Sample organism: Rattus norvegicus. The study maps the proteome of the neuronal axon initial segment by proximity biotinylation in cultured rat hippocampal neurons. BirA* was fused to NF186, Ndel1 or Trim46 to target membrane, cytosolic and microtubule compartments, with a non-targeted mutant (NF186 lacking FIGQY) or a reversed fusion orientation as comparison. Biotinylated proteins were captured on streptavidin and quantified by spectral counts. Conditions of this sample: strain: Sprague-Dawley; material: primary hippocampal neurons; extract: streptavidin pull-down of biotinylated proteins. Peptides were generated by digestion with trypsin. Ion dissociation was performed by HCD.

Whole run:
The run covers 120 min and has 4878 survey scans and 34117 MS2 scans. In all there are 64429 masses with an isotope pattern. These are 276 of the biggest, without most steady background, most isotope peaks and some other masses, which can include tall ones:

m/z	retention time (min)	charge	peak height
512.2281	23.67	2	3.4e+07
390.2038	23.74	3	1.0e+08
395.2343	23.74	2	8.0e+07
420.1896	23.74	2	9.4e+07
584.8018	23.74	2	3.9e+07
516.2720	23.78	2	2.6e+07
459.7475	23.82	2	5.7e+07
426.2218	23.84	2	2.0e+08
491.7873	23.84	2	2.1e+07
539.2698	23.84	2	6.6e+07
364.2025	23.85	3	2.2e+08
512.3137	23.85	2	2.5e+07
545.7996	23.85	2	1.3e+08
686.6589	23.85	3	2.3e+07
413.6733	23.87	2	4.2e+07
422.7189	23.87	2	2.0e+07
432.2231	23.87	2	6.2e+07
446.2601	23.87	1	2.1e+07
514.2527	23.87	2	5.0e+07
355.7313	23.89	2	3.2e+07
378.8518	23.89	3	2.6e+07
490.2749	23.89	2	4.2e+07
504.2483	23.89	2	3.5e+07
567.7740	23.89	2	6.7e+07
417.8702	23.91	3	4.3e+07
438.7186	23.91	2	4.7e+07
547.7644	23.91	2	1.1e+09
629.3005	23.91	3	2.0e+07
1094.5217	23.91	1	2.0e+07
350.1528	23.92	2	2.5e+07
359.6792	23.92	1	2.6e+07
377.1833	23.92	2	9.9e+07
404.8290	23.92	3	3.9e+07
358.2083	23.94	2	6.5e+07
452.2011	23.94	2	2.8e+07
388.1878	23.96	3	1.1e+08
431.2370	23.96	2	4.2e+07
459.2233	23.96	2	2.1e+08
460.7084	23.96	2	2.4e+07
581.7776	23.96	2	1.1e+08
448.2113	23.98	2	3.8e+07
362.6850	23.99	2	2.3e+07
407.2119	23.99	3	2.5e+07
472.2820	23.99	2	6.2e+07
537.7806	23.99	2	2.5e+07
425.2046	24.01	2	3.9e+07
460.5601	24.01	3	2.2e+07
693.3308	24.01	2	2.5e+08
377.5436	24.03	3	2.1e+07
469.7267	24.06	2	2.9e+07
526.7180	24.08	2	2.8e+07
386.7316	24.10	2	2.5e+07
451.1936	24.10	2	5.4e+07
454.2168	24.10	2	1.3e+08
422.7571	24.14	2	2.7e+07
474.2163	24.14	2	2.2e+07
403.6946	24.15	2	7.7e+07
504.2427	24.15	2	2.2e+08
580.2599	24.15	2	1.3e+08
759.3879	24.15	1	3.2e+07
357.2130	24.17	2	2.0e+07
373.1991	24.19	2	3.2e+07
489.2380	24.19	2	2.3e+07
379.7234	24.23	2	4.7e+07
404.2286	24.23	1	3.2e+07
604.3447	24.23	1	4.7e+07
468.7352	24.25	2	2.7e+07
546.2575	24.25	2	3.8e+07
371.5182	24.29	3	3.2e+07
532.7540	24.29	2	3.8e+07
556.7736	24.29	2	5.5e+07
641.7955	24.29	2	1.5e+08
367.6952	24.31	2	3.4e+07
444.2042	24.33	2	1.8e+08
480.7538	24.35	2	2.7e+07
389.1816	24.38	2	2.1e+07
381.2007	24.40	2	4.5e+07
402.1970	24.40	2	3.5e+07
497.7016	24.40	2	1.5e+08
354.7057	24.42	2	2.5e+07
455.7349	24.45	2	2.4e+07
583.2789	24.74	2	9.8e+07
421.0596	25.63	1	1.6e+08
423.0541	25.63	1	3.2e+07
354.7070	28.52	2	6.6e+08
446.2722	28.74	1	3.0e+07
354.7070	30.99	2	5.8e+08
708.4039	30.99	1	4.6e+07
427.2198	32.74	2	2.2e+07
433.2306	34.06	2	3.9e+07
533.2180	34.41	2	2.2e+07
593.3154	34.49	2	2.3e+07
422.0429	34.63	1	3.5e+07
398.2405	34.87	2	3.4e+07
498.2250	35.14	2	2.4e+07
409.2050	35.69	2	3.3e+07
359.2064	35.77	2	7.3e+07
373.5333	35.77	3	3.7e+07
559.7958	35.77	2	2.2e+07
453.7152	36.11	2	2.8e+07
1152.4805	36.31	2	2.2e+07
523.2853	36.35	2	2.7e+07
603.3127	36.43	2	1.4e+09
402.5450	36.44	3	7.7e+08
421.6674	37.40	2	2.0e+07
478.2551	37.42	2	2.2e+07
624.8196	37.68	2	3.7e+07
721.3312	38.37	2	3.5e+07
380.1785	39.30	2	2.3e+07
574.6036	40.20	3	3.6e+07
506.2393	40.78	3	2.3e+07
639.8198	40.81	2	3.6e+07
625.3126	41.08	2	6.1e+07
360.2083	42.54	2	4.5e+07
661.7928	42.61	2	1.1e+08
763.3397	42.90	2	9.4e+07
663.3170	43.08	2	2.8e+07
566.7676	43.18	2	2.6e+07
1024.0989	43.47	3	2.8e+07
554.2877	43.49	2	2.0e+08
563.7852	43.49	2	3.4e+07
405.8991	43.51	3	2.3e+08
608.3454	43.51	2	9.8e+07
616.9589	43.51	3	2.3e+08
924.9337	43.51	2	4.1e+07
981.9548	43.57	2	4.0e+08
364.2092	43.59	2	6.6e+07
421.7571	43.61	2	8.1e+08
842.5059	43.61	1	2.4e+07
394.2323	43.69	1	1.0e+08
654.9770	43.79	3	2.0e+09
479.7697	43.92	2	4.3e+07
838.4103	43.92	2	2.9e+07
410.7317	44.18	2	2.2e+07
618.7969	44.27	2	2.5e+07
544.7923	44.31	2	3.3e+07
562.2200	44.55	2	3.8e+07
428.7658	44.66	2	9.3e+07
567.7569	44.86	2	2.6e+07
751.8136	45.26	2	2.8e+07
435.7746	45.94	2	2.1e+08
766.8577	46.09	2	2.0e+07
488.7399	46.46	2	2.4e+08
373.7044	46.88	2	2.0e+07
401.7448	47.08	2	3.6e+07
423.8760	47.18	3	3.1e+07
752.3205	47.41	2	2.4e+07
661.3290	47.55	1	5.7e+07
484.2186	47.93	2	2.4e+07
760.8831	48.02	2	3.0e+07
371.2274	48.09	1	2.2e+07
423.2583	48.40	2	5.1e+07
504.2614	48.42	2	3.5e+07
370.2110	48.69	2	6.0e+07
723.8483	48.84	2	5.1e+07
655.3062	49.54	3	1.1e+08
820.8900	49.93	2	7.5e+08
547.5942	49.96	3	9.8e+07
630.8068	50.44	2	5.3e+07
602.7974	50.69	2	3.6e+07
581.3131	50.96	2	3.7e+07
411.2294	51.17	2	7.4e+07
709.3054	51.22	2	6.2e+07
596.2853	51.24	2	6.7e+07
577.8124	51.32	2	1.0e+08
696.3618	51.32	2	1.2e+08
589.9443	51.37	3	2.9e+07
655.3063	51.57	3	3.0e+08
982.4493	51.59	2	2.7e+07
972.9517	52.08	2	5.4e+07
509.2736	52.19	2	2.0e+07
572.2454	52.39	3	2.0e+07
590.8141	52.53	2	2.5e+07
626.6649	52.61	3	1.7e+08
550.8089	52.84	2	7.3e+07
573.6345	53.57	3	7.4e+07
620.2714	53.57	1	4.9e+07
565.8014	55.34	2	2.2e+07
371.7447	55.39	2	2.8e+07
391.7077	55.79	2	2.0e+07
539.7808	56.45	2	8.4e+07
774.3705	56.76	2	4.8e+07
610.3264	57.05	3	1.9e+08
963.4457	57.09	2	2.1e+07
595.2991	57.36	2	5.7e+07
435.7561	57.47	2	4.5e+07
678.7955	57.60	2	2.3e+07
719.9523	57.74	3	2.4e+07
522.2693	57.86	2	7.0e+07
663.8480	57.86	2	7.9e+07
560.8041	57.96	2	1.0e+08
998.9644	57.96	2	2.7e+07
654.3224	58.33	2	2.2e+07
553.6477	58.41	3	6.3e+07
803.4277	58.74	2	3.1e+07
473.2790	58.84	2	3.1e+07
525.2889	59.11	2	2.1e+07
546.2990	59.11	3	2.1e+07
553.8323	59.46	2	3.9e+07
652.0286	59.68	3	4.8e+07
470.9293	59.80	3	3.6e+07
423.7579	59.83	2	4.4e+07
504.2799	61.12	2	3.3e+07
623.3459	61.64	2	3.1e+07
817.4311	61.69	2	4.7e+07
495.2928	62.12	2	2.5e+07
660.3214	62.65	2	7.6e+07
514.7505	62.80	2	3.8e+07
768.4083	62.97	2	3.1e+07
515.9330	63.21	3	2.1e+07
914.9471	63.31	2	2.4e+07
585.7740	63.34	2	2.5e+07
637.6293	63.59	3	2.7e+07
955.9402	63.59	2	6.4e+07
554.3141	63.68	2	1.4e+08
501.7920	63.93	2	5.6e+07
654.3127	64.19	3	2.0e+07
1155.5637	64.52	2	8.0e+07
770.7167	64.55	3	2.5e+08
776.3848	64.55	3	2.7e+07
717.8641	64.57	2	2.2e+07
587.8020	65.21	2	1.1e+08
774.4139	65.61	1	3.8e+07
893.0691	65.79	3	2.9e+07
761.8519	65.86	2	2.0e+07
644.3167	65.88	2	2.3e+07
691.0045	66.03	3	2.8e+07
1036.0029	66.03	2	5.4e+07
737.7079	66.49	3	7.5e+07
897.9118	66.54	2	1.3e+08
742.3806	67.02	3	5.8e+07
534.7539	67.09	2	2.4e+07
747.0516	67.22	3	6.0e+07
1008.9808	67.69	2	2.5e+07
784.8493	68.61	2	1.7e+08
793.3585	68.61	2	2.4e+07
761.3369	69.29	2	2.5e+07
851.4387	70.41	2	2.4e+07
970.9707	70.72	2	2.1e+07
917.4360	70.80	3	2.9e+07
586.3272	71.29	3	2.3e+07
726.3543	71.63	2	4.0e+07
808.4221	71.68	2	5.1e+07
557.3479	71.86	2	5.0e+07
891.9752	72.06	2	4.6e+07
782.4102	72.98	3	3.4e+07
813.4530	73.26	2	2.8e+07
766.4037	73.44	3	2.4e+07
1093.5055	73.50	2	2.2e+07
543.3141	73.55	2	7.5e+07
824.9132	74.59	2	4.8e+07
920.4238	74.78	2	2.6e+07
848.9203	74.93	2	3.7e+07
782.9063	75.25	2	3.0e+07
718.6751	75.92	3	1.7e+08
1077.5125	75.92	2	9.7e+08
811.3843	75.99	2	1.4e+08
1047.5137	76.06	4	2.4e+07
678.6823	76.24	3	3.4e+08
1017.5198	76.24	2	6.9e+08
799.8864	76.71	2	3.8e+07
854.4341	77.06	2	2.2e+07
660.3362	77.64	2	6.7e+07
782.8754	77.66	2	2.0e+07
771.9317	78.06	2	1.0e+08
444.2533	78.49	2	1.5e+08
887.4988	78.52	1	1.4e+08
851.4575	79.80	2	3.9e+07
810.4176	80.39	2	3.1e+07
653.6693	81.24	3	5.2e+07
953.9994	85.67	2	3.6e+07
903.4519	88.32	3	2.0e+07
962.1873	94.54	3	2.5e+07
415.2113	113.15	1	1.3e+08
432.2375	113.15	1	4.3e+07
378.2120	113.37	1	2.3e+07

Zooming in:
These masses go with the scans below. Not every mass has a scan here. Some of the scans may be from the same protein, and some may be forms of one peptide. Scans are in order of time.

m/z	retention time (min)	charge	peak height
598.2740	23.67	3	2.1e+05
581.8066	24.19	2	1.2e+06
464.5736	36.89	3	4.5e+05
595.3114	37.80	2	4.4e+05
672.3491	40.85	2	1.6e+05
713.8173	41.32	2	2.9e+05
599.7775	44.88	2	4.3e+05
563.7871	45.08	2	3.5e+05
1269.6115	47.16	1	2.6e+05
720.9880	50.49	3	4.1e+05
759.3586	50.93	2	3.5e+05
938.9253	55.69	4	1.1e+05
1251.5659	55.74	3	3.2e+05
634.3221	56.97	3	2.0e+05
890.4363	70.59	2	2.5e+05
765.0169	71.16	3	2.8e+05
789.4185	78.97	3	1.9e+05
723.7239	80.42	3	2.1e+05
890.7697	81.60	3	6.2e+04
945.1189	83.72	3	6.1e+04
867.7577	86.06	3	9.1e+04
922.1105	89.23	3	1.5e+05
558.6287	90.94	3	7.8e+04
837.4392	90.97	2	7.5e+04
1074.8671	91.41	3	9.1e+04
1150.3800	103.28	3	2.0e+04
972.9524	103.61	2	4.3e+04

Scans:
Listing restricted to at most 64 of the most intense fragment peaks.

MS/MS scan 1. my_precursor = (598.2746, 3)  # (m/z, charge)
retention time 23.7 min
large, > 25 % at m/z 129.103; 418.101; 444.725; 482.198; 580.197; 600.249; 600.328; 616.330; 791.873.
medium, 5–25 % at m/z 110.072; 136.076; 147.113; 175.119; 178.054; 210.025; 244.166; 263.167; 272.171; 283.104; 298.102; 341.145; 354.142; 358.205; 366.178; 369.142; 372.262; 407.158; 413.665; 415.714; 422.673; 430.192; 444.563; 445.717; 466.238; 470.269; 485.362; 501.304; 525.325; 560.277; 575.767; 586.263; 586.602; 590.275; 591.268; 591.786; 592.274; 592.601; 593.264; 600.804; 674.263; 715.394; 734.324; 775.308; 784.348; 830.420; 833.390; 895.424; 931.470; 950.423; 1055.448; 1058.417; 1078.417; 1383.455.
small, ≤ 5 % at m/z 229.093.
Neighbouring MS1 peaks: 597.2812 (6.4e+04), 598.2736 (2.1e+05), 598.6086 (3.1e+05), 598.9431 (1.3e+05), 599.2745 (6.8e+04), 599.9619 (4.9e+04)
First choice: DGKEDETSTDVDEKPK 99%
Protein: Monocarboxylate transporter 1 (Slc16a1, P53987)
Peaks accounted for: 147.11 = y1, 244.17 = y2, 372.26 = y3, 501.30 = y4, 616.33 = y5, 715.39 = y6, 358.21 = y6^2, 830.42 = y7, 415.71 = y7^2, 931.47 = y8, 466.24 = y8^2, 560.28 = y10^2, 430.19 = b4, 674.26 = b6, 775.31 = b7, 482.20 = b9^2, 1078.42 = b10, 129.10 = y1-18, 422.67 = b8-18^2, 592.27 = prec-18^3, 592.60 = prec-17^3

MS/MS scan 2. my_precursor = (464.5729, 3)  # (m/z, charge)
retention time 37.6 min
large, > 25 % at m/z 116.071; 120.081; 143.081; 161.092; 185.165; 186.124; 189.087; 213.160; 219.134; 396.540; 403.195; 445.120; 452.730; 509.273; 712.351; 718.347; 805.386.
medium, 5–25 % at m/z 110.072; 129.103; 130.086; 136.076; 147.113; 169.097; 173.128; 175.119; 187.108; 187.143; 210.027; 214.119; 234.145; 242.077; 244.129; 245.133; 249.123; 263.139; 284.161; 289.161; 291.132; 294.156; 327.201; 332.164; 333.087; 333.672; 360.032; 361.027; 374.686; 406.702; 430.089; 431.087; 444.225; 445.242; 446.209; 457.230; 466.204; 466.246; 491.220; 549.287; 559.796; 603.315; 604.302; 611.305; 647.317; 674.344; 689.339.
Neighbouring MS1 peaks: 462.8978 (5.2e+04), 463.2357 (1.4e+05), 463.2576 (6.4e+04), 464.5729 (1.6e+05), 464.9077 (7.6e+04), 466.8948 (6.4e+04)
First choice: unassigned

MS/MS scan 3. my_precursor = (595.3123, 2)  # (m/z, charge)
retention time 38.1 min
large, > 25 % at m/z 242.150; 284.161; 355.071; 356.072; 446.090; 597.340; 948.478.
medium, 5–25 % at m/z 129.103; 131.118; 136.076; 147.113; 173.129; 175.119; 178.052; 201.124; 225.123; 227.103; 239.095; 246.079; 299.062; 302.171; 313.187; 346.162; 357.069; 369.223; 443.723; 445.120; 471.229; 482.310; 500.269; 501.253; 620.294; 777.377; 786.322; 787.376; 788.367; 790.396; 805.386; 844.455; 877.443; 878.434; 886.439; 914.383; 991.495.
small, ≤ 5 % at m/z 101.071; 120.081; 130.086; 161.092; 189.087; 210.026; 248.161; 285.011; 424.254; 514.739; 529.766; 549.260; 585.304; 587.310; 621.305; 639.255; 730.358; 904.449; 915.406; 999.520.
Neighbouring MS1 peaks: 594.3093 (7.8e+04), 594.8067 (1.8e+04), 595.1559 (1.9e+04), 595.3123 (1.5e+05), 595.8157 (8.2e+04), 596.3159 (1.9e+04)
First choice: LQASGLASESAR 99%
Protein: Adenomatous polyposis coli protein (Apc, P70478)
Peaks accounted for: 175.12 = y1, 549.26 = y5, 620.29 = y6, 790.40 = y8, 877.44 = y9, 948.48 = y10, 242.15 = b2, 313.19 = b3, 529.77 = y11-18^2, 225.12 = b2-17, 101.07 = Q immonium

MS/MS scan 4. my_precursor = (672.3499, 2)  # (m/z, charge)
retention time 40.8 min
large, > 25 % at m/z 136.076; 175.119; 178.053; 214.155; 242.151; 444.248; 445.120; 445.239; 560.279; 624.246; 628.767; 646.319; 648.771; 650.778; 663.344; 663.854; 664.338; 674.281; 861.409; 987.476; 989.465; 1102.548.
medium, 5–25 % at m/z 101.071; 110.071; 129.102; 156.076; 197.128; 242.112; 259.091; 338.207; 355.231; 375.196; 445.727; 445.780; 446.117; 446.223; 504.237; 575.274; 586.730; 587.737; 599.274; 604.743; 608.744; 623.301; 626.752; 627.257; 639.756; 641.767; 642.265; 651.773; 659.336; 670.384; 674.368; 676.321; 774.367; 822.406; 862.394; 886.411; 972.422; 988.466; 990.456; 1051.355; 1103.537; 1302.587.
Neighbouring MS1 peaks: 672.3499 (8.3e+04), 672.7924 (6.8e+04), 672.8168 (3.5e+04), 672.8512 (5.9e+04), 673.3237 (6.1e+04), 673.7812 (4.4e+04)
First choice: QLLQSQAAEAER 99%
Protein: Adenomatous polyposis coli protein (Apc, P70478)
Peaks accounted for: 175.12 = y1, 375.20 = y3, 504.24 = y4, 575.27 = y5, 646.32 = y6, 774.37 = y7, 861.41 = y8, 989.47 = y9, 1102.55 = y10, 242.15 = b2, 355.23 = b3, 972.42 = y9-17, 338.21 = b3-17, 101.07 = a1, 214.16 = a2, 663.34 = prec-18^2

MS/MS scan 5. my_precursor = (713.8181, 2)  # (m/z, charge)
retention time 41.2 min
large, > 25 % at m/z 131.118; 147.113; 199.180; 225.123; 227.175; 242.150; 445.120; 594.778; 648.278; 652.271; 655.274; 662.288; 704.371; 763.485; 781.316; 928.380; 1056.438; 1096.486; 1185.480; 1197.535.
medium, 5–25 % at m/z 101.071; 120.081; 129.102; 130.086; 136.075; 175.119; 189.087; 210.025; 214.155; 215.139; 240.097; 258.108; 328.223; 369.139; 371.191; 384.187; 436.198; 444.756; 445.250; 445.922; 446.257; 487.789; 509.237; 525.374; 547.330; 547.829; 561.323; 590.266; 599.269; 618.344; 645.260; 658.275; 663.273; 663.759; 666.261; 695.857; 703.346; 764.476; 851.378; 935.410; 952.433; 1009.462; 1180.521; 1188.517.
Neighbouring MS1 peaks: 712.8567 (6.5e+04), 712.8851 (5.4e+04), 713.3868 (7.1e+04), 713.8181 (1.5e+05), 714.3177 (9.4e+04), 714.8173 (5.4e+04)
First choice: LQEQFESETC(+57.02)R 99%
Protein: RCG51505, isoform CRA_a (Palm3, A6IYB5)
Peaks accounted for: 175.12 = y1, 436.20 = y3, 652.27 = y5, 781.32 = y6, 928.38 = y7, 1056.44 = y8, 1185.48 = y9, 242.15 = b2, 371.19 = b3, 225.12 = b2-17, 214.16 = a2, 101.07 = Q immonium, 120.08 = F immonium

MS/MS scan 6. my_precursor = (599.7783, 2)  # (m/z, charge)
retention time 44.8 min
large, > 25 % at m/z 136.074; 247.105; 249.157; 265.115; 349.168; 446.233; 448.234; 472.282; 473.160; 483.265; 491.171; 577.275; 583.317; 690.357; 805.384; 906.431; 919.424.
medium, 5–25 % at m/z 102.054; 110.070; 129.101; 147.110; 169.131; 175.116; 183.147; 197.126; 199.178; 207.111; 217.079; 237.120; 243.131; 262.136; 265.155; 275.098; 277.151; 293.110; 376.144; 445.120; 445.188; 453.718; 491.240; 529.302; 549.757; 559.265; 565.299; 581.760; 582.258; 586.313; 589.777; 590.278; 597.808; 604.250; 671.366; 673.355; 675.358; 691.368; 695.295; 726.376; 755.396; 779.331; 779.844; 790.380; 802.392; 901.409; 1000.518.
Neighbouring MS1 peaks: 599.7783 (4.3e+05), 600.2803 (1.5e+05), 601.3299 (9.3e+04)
First choice: EYTDLEVSDK 99%
Protein: Reticulon-4 (Rtn4, Q9JK11)
Peaks accounted for: 147.11 = y1, 262.14 = y2, 349.17 = y3, 448.23 = y4, 577.28 = y5, 690.36 = y6, 805.38 = y7, 906.43 = y8, 453.72 = y8^2, 293.11 = b2, 129.10 = y1-18, 559.27 = y5-18, 275.10 = b2-18, 376.14 = b3-18, 491.17 = b4-18, 604.25 = b5-18, 102.05 = a1, 265.12 = a2, 217.08 = TD internal, 243.13 = LE internal, 136.07 = Y immonium
Probable co-eluting peptide: YIEDAIGESAK, charge 2, m/z 598.30; its peaks: 277.15 = b2, 491.24 = y5, 675.36 = y7, 790.38 = y8, 919.42 = y9

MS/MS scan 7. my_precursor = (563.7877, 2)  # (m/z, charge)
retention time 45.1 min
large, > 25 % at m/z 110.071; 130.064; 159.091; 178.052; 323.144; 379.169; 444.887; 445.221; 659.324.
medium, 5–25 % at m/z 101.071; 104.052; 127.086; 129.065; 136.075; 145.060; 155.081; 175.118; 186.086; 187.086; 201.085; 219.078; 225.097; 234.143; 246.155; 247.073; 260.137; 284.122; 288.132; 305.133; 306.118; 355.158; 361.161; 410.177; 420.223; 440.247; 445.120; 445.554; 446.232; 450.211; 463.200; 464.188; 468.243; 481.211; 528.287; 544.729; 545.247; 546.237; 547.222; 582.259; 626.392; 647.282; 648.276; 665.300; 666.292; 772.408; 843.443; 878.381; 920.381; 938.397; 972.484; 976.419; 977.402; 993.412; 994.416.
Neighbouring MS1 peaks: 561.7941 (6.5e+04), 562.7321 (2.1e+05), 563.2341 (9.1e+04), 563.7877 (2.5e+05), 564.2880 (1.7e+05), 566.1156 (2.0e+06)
First choice: GPEALMGAQPR 99%
Protein: RCG51505, isoform CRA_a (Palm3, A6IYB5)
Peaks accounted for: 175.12 = y1, 528.29 = y5, 659.32 = y6, 772.41 = y7, 843.44 = y8, 972.48 = y9, 155.08 = b2, 284.12 = b3, 355.16 = b4, 468.24 = b5, 127.09 = a2, 440.25 = a5, 101.07 = Q immonium, 104.05 = M immonium

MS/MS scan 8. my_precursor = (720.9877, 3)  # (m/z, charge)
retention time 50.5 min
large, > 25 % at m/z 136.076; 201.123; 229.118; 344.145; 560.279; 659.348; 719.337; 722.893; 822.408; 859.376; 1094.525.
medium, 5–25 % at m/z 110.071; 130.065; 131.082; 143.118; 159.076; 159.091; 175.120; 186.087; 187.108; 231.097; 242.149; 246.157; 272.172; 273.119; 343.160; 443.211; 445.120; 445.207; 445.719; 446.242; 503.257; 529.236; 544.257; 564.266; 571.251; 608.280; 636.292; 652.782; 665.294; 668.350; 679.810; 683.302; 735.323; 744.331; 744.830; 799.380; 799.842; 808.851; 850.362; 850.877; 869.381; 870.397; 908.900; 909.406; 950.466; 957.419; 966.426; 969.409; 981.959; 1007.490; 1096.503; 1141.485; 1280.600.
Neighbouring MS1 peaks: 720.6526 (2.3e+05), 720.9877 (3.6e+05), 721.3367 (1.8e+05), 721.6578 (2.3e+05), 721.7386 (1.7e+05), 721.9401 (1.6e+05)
First choice: DLDVTEESGSGAEAMHTGTPR as its M+1 isotope 99%
Protein: RCG51505, isoform CRA_a (Palm3, A6IYB5)
Peaks accounted for: 175.12 = y1, 272.17 = y2, 668.35 = y6, 799.38 = y7, 564.27 = y11^2, 636.29 = y13^2, 679.81 = y14^2, 744.33 = y15^2, 808.85 = y16^2, 859.38 = y17^2, 966.43 = y19^2, 229.12 = b2, 344.15 = b3, 443.21 = b4, 544.26 = b5, 735.32 = y15-18^2, 799.84 = y16-18^2, 850.36 = y17-18^2, 957.42 = y19-18^2, 201.12 = a2, 273.12 = GSGA internal, 110.07 = H immonium, 744.83 = y15^2 13C

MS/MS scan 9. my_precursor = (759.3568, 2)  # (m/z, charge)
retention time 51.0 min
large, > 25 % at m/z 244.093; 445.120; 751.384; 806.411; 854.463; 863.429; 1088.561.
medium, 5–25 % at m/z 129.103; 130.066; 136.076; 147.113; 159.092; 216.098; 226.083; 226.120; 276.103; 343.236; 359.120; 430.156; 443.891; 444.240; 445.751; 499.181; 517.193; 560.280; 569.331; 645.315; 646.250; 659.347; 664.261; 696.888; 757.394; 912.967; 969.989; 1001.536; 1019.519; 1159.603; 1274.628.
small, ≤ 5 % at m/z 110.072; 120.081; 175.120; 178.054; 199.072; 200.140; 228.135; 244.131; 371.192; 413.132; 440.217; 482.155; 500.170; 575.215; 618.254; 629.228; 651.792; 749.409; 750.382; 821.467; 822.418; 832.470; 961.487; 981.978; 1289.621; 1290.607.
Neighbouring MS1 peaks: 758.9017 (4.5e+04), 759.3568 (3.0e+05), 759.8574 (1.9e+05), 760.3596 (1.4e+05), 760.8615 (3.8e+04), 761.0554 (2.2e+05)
First choice: NEDASFPSTPEPVK 99%
Protein: Reticulon-4 (Rtn4, Q9JK11)
Peaks accounted for: 147.11 = y1, 343.24 = y3, 569.33 = y5, 854.46 = y8, 1001.54 = y9, 1088.56 = y10, 1159.60 = y11, 1274.63 = y12, 244.09 = b2, 359.12 = b3, 430.16 = b4, 517.19 = b5, 664.26 = b6, 129.10 = y1-18, 226.08 = b2-18, 413.13 = b4-17, 499.18 = b5-18, 646.25 = b6-18, 216.10 = a2, 120.08 = F immonium

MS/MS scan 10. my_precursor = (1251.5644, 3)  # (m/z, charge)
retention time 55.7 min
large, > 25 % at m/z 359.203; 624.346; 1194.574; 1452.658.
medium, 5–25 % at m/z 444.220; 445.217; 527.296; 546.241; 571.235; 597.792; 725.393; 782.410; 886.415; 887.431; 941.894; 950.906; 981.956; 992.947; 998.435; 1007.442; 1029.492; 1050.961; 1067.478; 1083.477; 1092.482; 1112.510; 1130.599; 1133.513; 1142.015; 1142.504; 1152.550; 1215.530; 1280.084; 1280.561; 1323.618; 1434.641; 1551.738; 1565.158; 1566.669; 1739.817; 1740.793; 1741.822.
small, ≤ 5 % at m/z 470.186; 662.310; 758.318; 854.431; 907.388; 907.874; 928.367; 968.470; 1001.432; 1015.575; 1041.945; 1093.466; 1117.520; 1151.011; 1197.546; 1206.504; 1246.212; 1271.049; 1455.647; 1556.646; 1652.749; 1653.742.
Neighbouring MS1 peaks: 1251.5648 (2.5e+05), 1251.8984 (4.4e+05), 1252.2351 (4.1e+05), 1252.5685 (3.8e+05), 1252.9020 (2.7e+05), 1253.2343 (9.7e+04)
First choice: LAEGEEEKPEPDGSSEESISTVEEPENETPPAPSR 99%
Protein: Heterochromatin protein 1-binding protein 3 (Hp1bp3, Q6P747)
Peaks accounted for: 359.20 = y3, 527.30 = y5, 624.35 = y6, 725.39 = y7, 854.43 = y8, 968.47 = y9, 1194.57 = y11, 597.79 = y11^2, 1323.62 = y12, 662.31 = y12^2, 1452.66 = y13, 1551.74 = y14, 1652.75 = y15, 1739.82 = y16, 758.32 = b7, 886.42 = b8, 1112.51 = b10, 907.39 = b17^2, 950.91 = b18^2, 1007.44 = b19^2, 1050.96 = b20^2, 1151.01 = b22^2, 1215.53 = b23^2, 1280.08 = b24^2, 1565.16 = b29^2, 1434.64 = y13-18, 941.89 = b18-18^2, 998.44 = b19-18^2, 1041.95 = b20-18^2, 1092.48 = b21-18^2, 1142.02 = b22-18^2, 1142.50 = b22-17^2, 1271.05 = b24-18^2, 1556.65 = b29-17^2, 1653.74 = b31-17^2, 470.19 = EPEN internal, 571.24 = PENET internal

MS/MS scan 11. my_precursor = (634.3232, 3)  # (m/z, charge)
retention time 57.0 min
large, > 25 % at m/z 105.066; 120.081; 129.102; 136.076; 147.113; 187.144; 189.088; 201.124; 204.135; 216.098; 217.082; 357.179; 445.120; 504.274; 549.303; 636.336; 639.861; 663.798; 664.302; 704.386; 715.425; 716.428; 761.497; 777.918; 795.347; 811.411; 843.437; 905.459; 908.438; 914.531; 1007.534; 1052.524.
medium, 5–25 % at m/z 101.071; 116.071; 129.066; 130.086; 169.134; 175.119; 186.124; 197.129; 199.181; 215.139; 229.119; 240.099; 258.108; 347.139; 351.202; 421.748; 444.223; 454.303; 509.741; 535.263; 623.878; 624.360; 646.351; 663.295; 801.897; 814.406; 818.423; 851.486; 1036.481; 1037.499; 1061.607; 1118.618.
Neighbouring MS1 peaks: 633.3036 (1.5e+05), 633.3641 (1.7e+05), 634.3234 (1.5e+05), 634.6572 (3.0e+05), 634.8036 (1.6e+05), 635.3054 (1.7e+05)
First choice: SQMFEGVATVHGSPVQVK 90%
Protein: LIM and calponin homology domains 1 (Limch1, A0A8I5XVC5)
Peaks accounted for: 147.11 = y1, 639.86 = y13^2, 704.39 = y14^2, 777.92 = y15^2, 843.44 = y16^2, 216.10 = b2, 347.14 = b3, 129.10 = y1-18, 130.09 = y1-17, 101.07 = Q immonium, 120.08 = F immonium

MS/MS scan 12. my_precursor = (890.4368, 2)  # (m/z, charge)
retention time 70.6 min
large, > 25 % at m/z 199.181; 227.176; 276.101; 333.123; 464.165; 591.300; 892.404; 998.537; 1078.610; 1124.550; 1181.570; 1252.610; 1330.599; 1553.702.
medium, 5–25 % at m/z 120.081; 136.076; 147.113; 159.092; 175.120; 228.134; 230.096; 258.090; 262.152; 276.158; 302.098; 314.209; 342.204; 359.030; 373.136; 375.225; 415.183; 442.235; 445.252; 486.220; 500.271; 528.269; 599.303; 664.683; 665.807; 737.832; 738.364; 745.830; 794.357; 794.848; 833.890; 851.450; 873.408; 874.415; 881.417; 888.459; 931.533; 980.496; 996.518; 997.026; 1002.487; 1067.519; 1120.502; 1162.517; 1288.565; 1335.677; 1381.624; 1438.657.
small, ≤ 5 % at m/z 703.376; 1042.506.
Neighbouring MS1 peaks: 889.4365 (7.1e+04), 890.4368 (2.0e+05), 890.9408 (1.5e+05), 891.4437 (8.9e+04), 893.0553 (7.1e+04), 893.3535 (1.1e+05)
First choice: LLDGEAGGSELFSEVEK 99%
Protein: RCG51505, isoform CRA_a (Palm3, A6IYB5)
Peaks accounted for: 147.11 = y1, 276.16 = y2, 375.23 = y3, 591.30 = y5, 738.36 = y6, 851.45 = y7, 980.50 = y8, 1067.52 = y9, 1124.55 = y10, 1181.57 = y11, 1252.61 = y12, 1553.70 = y15, 833.89 = y16^2, 227.18 = b2, 342.20 = b3, 528.27 = b5, 599.30 = b6, 1042.51 = b11, 199.18 = a2, 314.21 = a3, 500.27 = a5, 302.10 = DGE internal, 373.14 = DGEA internal, 415.18 = LDGE internal, 120.08 = F immonium

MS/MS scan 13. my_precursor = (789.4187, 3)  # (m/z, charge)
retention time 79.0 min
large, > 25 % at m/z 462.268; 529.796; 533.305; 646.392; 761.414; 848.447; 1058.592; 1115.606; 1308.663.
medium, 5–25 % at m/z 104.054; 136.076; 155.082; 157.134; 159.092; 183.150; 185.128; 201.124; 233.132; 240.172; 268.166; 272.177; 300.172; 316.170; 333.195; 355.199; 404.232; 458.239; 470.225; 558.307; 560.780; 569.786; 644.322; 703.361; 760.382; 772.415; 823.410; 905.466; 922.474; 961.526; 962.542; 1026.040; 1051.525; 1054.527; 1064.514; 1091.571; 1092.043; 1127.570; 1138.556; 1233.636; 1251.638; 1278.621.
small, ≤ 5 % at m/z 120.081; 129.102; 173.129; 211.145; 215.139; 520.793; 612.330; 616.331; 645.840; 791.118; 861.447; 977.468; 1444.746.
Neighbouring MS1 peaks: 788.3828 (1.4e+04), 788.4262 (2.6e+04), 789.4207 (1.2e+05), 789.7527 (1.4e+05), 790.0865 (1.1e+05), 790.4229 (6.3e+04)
First choice: LAMLQEHVESLGPISDLASTVR 99%
Protein: Cytoskeleton-associated protein 4 (Ckap4, D3ZH41)
Peaks accounted for: 462.27 = y4, 533.31 = y5, 646.39 = y6, 761.41 = y7, 848.45 = y8, 961.53 = y9, 1058.59 = y10, 529.80 = y10^2, 1115.61 = y11, 558.31 = y11^2, 1444.75 = y14, 772.42 = y15^2, 905.47 = y17^2, 1026.04 = y19^2, 1091.57 = y20^2, 185.13 = b2, 316.17 = b3, 823.41 = b7, 922.47 = b8, 1051.53 = b9, 1138.56 = b10, 569.79 = b10^2, 1251.64 = b11, 1308.66 = b12, 703.36 = b13^2, 520.79 = y10-18^2, 560.78 = b10-18^2, 1233.64 = b11-18, 645.84 = b12-18^2, 157.13 = a2, 155.08 = GP internal, 173.13 = SL-28 internal, 183.15 = PI-28 internal, 201.12 = SL internal, 211.15 = PI internal, 268.17 = LGP internal, 355.20 = SLGP internal, 104.05 = M immonium

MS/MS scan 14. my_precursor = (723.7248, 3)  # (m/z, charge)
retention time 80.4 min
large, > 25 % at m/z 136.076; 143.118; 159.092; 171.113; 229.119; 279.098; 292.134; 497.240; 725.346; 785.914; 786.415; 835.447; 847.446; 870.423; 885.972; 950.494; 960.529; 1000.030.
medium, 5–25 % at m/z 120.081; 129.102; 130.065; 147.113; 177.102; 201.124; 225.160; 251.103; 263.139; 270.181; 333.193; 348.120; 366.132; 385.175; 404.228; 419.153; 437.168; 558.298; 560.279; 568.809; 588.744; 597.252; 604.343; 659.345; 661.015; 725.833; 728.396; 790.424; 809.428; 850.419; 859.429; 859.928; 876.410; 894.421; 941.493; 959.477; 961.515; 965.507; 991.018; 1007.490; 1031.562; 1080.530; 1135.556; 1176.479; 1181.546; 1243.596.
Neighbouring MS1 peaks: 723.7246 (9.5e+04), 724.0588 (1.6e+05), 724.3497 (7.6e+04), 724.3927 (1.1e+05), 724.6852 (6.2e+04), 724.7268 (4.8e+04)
First choice: AVVETVDNLLRPEALESWK 99%
Protein: Adhesion G protein-coupled receptor L1 (Adgrl1, O88917)
Peaks accounted for: 147.11 = y1, 333.19 = y2, 959.48 = y8, 558.30 = y9^2, 728.40 = y12^2, 785.91 = y13^2, 835.45 = y14^2, 885.97 = y15^2, 950.49 = y16^2, 1000.03 = y17^2, 171.11 = b2, 270.18 = b3, 941.49 = b9, 129.10 = y1-18, 991.02 = y17-18^2, 143.12 = a2, 201.12 = TV internal, 229.12 = VE internal, 159.09 = W immonium, 786.42 = y13^2 13C

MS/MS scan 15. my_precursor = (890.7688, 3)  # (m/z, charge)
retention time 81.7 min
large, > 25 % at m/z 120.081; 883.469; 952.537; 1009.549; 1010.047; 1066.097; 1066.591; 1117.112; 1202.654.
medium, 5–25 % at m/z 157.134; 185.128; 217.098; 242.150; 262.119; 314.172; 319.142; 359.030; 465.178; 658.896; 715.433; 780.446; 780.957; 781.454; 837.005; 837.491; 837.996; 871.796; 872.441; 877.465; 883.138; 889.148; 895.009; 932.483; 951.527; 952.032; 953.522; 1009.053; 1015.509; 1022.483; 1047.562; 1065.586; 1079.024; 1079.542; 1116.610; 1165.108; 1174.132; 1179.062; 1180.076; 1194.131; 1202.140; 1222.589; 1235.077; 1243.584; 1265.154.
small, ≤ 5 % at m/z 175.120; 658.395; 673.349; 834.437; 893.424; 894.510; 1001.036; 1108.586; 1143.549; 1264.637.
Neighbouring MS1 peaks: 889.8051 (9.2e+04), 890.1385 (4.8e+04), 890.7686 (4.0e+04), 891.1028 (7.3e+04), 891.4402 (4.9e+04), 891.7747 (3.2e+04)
First choice: ALEAELDAQHLSETFDNIDNLSPK 90%
Protein: Adenomatous polyposis coli protein (Apc, P70478)
Peaks accounted for: 673.35 = y6, 1015.51 = y9, 1022.48 = y18^2, 1079.02 = y19^2, 1143.55 = y20^2, 1179.06 = y21^2, 1243.58 = y22^2, 185.13 = b2, 314.17 = b3, 1235.08 = y22-17^2, 157.13 = a2, 120.08 = F immonium

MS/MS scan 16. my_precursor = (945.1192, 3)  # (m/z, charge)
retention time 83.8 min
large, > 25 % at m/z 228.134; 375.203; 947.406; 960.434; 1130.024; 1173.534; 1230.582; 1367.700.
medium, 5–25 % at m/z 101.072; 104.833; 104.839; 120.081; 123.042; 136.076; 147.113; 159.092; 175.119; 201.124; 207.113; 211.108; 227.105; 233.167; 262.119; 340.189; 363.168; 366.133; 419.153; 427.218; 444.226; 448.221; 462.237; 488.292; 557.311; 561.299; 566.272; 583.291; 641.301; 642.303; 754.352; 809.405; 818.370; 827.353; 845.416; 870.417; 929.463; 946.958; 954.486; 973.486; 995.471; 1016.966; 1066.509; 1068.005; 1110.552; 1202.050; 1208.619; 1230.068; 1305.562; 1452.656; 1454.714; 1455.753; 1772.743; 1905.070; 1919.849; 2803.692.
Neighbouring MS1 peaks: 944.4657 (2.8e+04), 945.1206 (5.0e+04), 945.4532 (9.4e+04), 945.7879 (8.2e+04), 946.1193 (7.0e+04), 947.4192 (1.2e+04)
First choice: LNFLSPELPAVAEFSTNETMGHSADR 90%
Protein: Trifunctional enzyme subunit beta, mitochondrial (Hadhb, Q60587)
Peaks accounted for: 175.12 = y1, 448.22 = y4, 642.30 = y6, 1305.56 = y12, 1919.85 = y18, 960.43 = y18^2, 1016.97 = y19^2, 1130.02 = y21^2, 1173.53 = y22^2, 1230.07 = y23^2, 228.13 = b2, 375.20 = b3, 488.29 = b4, 211.11 = b2-17, 557.31 = b5-18, 201.12 = LS internal, 227.11 = PE internal, 262.12 = NF internal, 340.19 = PEL internal, 427.22 = LSPE internal, 462.24 = NFLS internal, 120.08 = F immonium

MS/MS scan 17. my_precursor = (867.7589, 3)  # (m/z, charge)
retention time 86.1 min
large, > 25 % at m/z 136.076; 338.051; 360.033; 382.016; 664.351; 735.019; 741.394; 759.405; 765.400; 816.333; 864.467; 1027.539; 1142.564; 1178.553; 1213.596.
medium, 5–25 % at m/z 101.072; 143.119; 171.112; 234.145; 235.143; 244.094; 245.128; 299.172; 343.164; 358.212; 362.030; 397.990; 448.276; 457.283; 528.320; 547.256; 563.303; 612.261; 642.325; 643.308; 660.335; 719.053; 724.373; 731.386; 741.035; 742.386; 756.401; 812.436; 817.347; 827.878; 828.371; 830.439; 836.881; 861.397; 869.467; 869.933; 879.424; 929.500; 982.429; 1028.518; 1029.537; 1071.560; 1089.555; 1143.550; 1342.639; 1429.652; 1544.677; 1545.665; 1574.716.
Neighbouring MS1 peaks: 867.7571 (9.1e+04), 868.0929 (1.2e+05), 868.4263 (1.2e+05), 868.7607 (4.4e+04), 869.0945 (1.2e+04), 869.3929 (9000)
First choice: TSNPFLVAVQDSEADYVTTDTLSK 99%
Protein: Reticulon-4 (Rtn4, Q9JK11)
Peaks accounted for: 234.15 = y2, 448.28 = y4, 563.30 = y5, 664.35 = y6, 765.40 = y7, 864.47 = y8, 1027.54 = y9, 1142.56 = y10, 1213.60 = y11, 1342.64 = y12, 836.88 = y15^2, 547.26 = b5, 660.34 = b6, 759.41 = b7, 830.44 = b8, 929.50 = b9, 827.88 = y15-18^2, 828.37 = y15-17^2, 642.33 = b6-18, 643.31 = b6-17, 741.39 = b7-18, 812.44 = b8-18, 143.12 = VA-28 internal, 171.11 = VA internal, 244.09 = QD internal, 245.13 = PF internal, 299.17 = AVQ internal, 343.16 = VQD internal, 358.21 = PFL internal, 457.28 = PFLV internal, 528.32 = PFLVA internal, 101.07 = Q immonium, 136.08 = Y immonium

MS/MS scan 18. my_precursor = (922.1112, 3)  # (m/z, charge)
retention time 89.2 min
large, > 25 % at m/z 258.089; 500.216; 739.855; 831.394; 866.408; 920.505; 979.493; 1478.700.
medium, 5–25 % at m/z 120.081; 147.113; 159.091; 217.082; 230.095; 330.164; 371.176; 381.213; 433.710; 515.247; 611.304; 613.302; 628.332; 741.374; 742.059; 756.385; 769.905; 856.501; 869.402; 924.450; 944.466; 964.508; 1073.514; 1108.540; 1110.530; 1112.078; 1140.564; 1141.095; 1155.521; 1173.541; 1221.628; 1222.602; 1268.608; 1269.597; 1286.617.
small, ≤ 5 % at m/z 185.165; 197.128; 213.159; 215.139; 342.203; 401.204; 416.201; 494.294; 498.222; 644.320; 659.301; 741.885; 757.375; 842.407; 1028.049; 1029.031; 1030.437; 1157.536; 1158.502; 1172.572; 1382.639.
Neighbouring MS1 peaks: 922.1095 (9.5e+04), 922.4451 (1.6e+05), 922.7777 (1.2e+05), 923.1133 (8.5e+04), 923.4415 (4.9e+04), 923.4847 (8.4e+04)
First choice: SEIANIQSGADSLPC(+57.02)LELPC(+57.02)DLSFK 99%
Protein: Reticulon-4 (Rtn4, Q9JK11)
Peaks accounted for: 147.11 = y1, 381.21 = y3, 494.29 = y4, 866.41 = y7, 433.71 = y7^2, 979.49 = y8, 1108.54 = y9, 1221.63 = y10, 611.30 = y10^2, 1478.70 = y12, 739.86 = y12^2, 217.08 = b2, 330.16 = b3, 401.20 = b4, 515.25 = b5, 628.33 = b6, 756.39 = b7, 1173.54 = b12, 1286.62 = b13, 831.39 = y14-17^2, 498.22 = b5-17, 1155.52 = b12-18, 1268.61 = b13-18, 1269.60 = b13-17, 230.10 = PC(+57.02)-28 internal, 258.09 = PC(+57.02) internal, 371.18 = LPC(+57.02) internal, 500.22 = PC(+57.02)LE internal, 613.30 = PC(+57.02)LEL internal, 120.08 = F immonium

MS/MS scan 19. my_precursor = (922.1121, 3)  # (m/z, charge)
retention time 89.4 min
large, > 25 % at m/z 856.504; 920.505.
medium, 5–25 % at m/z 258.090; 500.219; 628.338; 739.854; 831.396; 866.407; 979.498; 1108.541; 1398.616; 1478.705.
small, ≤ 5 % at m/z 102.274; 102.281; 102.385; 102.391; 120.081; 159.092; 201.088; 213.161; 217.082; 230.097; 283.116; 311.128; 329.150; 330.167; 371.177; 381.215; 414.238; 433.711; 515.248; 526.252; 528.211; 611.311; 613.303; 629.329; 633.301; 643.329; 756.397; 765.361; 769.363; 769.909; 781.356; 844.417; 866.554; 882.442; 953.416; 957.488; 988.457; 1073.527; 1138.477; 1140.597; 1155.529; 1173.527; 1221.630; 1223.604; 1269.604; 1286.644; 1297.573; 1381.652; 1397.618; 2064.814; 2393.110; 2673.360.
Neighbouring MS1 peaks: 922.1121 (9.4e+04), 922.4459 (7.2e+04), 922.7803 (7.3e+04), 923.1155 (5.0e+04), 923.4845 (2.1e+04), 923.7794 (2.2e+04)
Same precursor as scan 18 and at about the same time. Shared peaks include that scan's y7, y7^2, y8, y9, y10, y10^2, y12 and y12^2.
First choice: SEIANIQSGADSLPC(+57.02)LELPC(+57.02)DLSFK 99%
Protein: Reticulon-4 (Rtn4, Q9JK11)
Peaks accounted for: 381.22 = y3, 769.36 = y6, 866.41 = y7, 433.71 = y7^2, 979.50 = y8, 1108.54 = y9, 1221.63 = y10, 611.31 = y10^2, 1381.65 = y11, 1478.71 = y12, 739.85 = y12^2, 217.08 = b2, 330.17 = b3, 515.25 = b5, 628.34 = b6, 756.40 = b7, 1173.53 = b12, 1286.64 = b13, 831.40 = y14-17^2, 882.44 = b9-18, 1155.53 = b12-18, 1269.60 = b13-17, 371.18 = LPC(+57.02) internal, 500.22 = PC(+57.02)LE internal, 613.30 = PC(+57.02)LEL internal, 120.08 = F immonium

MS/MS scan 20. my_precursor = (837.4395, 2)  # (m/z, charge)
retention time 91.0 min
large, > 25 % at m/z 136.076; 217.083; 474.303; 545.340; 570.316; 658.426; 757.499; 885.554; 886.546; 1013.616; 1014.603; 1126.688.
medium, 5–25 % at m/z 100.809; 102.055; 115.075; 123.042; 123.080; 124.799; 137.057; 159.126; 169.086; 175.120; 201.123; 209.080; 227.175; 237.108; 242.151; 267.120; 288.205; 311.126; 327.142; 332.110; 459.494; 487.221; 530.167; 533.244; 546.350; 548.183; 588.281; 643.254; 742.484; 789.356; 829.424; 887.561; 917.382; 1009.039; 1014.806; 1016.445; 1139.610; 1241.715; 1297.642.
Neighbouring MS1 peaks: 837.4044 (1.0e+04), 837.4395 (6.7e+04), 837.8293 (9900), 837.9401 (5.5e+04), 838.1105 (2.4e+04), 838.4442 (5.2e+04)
First choice: SESEDLQQVIASVLR 99%
Protein: Adenomatous polyposis coli protein (Apc, P70478)
Peaks accounted for: 175.12 = y1, 288.21 = y2, 474.30 = y4, 545.34 = y5, 658.43 = y6, 757.50 = y7, 885.55 = y8, 1013.62 = y9, 1126.69 = y10, 1241.72 = y11, 217.08 = b2, 548.18 = b5, 917.38 = b8, 1016.45 = b9, 530.17 = b5-18, 643.25 = b6-18, 242.15 = LQ internal, 332.11 = SED internal, 102.06 = E immonium

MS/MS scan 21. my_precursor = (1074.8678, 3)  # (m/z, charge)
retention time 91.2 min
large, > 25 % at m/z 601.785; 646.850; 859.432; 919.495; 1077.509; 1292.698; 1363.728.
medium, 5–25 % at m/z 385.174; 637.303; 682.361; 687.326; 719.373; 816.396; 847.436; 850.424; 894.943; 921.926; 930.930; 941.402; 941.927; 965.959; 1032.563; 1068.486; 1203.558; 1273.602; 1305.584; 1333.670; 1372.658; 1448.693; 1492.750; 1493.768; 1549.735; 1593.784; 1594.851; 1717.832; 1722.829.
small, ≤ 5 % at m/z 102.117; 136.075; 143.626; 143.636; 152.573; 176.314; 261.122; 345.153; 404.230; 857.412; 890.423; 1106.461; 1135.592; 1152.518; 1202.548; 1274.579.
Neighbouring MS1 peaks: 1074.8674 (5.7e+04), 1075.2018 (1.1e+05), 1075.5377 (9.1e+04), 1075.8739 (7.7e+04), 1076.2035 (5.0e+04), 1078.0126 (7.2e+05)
First choice: EGIKEPESFNAAVQETEAPYISIAC(+57.02)DLIK 90%
Protein: Reticulon-4 (Rtn4, Q9JK11)
Peaks accounted for: 719.37 = y6, 919.50 = y8, 1032.56 = y9, 1292.70 = y11, 646.85 = y11^2, 1363.73 = y12, 682.36 = y12^2, 1492.75 = y13, 1722.83 = y15, 1333.67 = y24^2, 1202.55 = b11, 601.79 = b11^2, 1273.60 = b12, 637.30 = b12^2, 1372.66 = b13, 965.96 = b18^2, 857.41 = b16-17^2, 921.93 = b17-17^2, 261.12 = PY internal, 136.08 = Y immonium, 1203.56 = b11 13C

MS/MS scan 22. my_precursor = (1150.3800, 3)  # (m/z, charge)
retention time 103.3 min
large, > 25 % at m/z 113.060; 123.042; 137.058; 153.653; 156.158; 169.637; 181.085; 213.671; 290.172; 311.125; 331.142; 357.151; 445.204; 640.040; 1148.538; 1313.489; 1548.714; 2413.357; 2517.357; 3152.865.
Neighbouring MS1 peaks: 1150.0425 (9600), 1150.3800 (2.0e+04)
First choice: no confident match

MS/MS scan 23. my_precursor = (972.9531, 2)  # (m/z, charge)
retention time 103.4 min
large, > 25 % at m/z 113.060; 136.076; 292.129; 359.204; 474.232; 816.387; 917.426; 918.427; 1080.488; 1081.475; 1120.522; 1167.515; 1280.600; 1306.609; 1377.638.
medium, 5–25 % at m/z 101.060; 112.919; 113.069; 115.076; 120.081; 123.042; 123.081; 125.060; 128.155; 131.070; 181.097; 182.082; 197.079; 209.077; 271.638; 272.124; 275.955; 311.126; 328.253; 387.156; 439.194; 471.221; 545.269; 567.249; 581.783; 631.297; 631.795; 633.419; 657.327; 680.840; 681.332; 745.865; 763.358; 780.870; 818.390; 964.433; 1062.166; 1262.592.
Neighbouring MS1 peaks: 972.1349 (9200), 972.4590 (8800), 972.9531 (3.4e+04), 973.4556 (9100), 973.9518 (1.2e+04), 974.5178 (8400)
First choice: unidentified

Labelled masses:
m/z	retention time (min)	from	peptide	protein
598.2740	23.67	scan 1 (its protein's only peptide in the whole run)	DGKEDETSTDVDEKPK	Slc16a1 (rests on one peptide)
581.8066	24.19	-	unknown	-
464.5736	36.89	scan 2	unknown	-
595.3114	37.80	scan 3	LQASGLASESAR	Apc
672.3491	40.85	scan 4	QLLQSQAAEAER	Apc
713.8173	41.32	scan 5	LQEQFESETC(+57.02)R	Palm3
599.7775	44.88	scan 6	EYTDLEVSDK	Rtn4
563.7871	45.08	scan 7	GPEALMGAQPR	Palm3
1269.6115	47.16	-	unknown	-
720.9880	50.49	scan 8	DLDVTEESGSGAEAMHTGTPR as its M+1 isotope	Palm3
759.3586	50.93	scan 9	NEDASFPSTPEPVK	Rtn4
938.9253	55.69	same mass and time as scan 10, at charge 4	LAEGEEEKPEPDGSSEESISTVEEPENETPPAPSR	Hp1bp3
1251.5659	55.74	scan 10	LAEGEEEKPEPDGSSEESISTVEEPENETPPAPSR	Hp1bp3
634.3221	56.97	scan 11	SQMFEGVATVHGSPVQVK	Limch1
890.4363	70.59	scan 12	LLDGEAGGSELFSEVEK	Palm3
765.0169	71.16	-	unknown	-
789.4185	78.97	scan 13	LAMLQEHVESLGPISDLASTVR	Ckap4
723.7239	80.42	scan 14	AVVETVDNLLRPEALESWK	Adgrl1
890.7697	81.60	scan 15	ALEAELDAQHLSETFDNIDNLSPK	Apc
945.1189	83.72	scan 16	LNFLSPELPAVAEFSTNETMGHSADR	Hadhb
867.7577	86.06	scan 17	TSNPFLVAVQDSEADYVTTDTLSK	Rtn4
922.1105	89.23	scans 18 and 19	SEIANIQSGADSLPC(+57.02)LELPC(+57.02)DLSFK	Rtn4
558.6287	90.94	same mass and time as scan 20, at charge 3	SESEDLQQVIASVLR	Apc
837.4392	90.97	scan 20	SESEDLQQVIASVLR	Apc
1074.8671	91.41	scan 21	EGIKEPESFNAAVQETEAPYISIAC(+57.02)DLIK	Rtn4
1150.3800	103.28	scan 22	unknown	-
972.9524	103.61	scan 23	unknown	-

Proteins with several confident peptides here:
- Scans 3, 4, 15 and 20: 4 peptides of Adenomatous polyposis coli protein (Apc, P70478). These scans cover residues 231-242, 533-547, 757-780 and 1334-1345 of its 2842 residues.
- Scans 5, 7, 8 and 12: 4 peptides of RCG51505, isoform CRA_a (Palm3, A6IYB5). These scans cover residues 295-326, 382-392 and 575-591 of its 733 residues.
- Scans 6, 9, 17, 18, 19 and 21: 5 peptides of Reticulon-4 (Rtn4, Q9JK11). These scans cover residues 421-434, 491-514, 652-680 and 861-895 of its 1163 residues.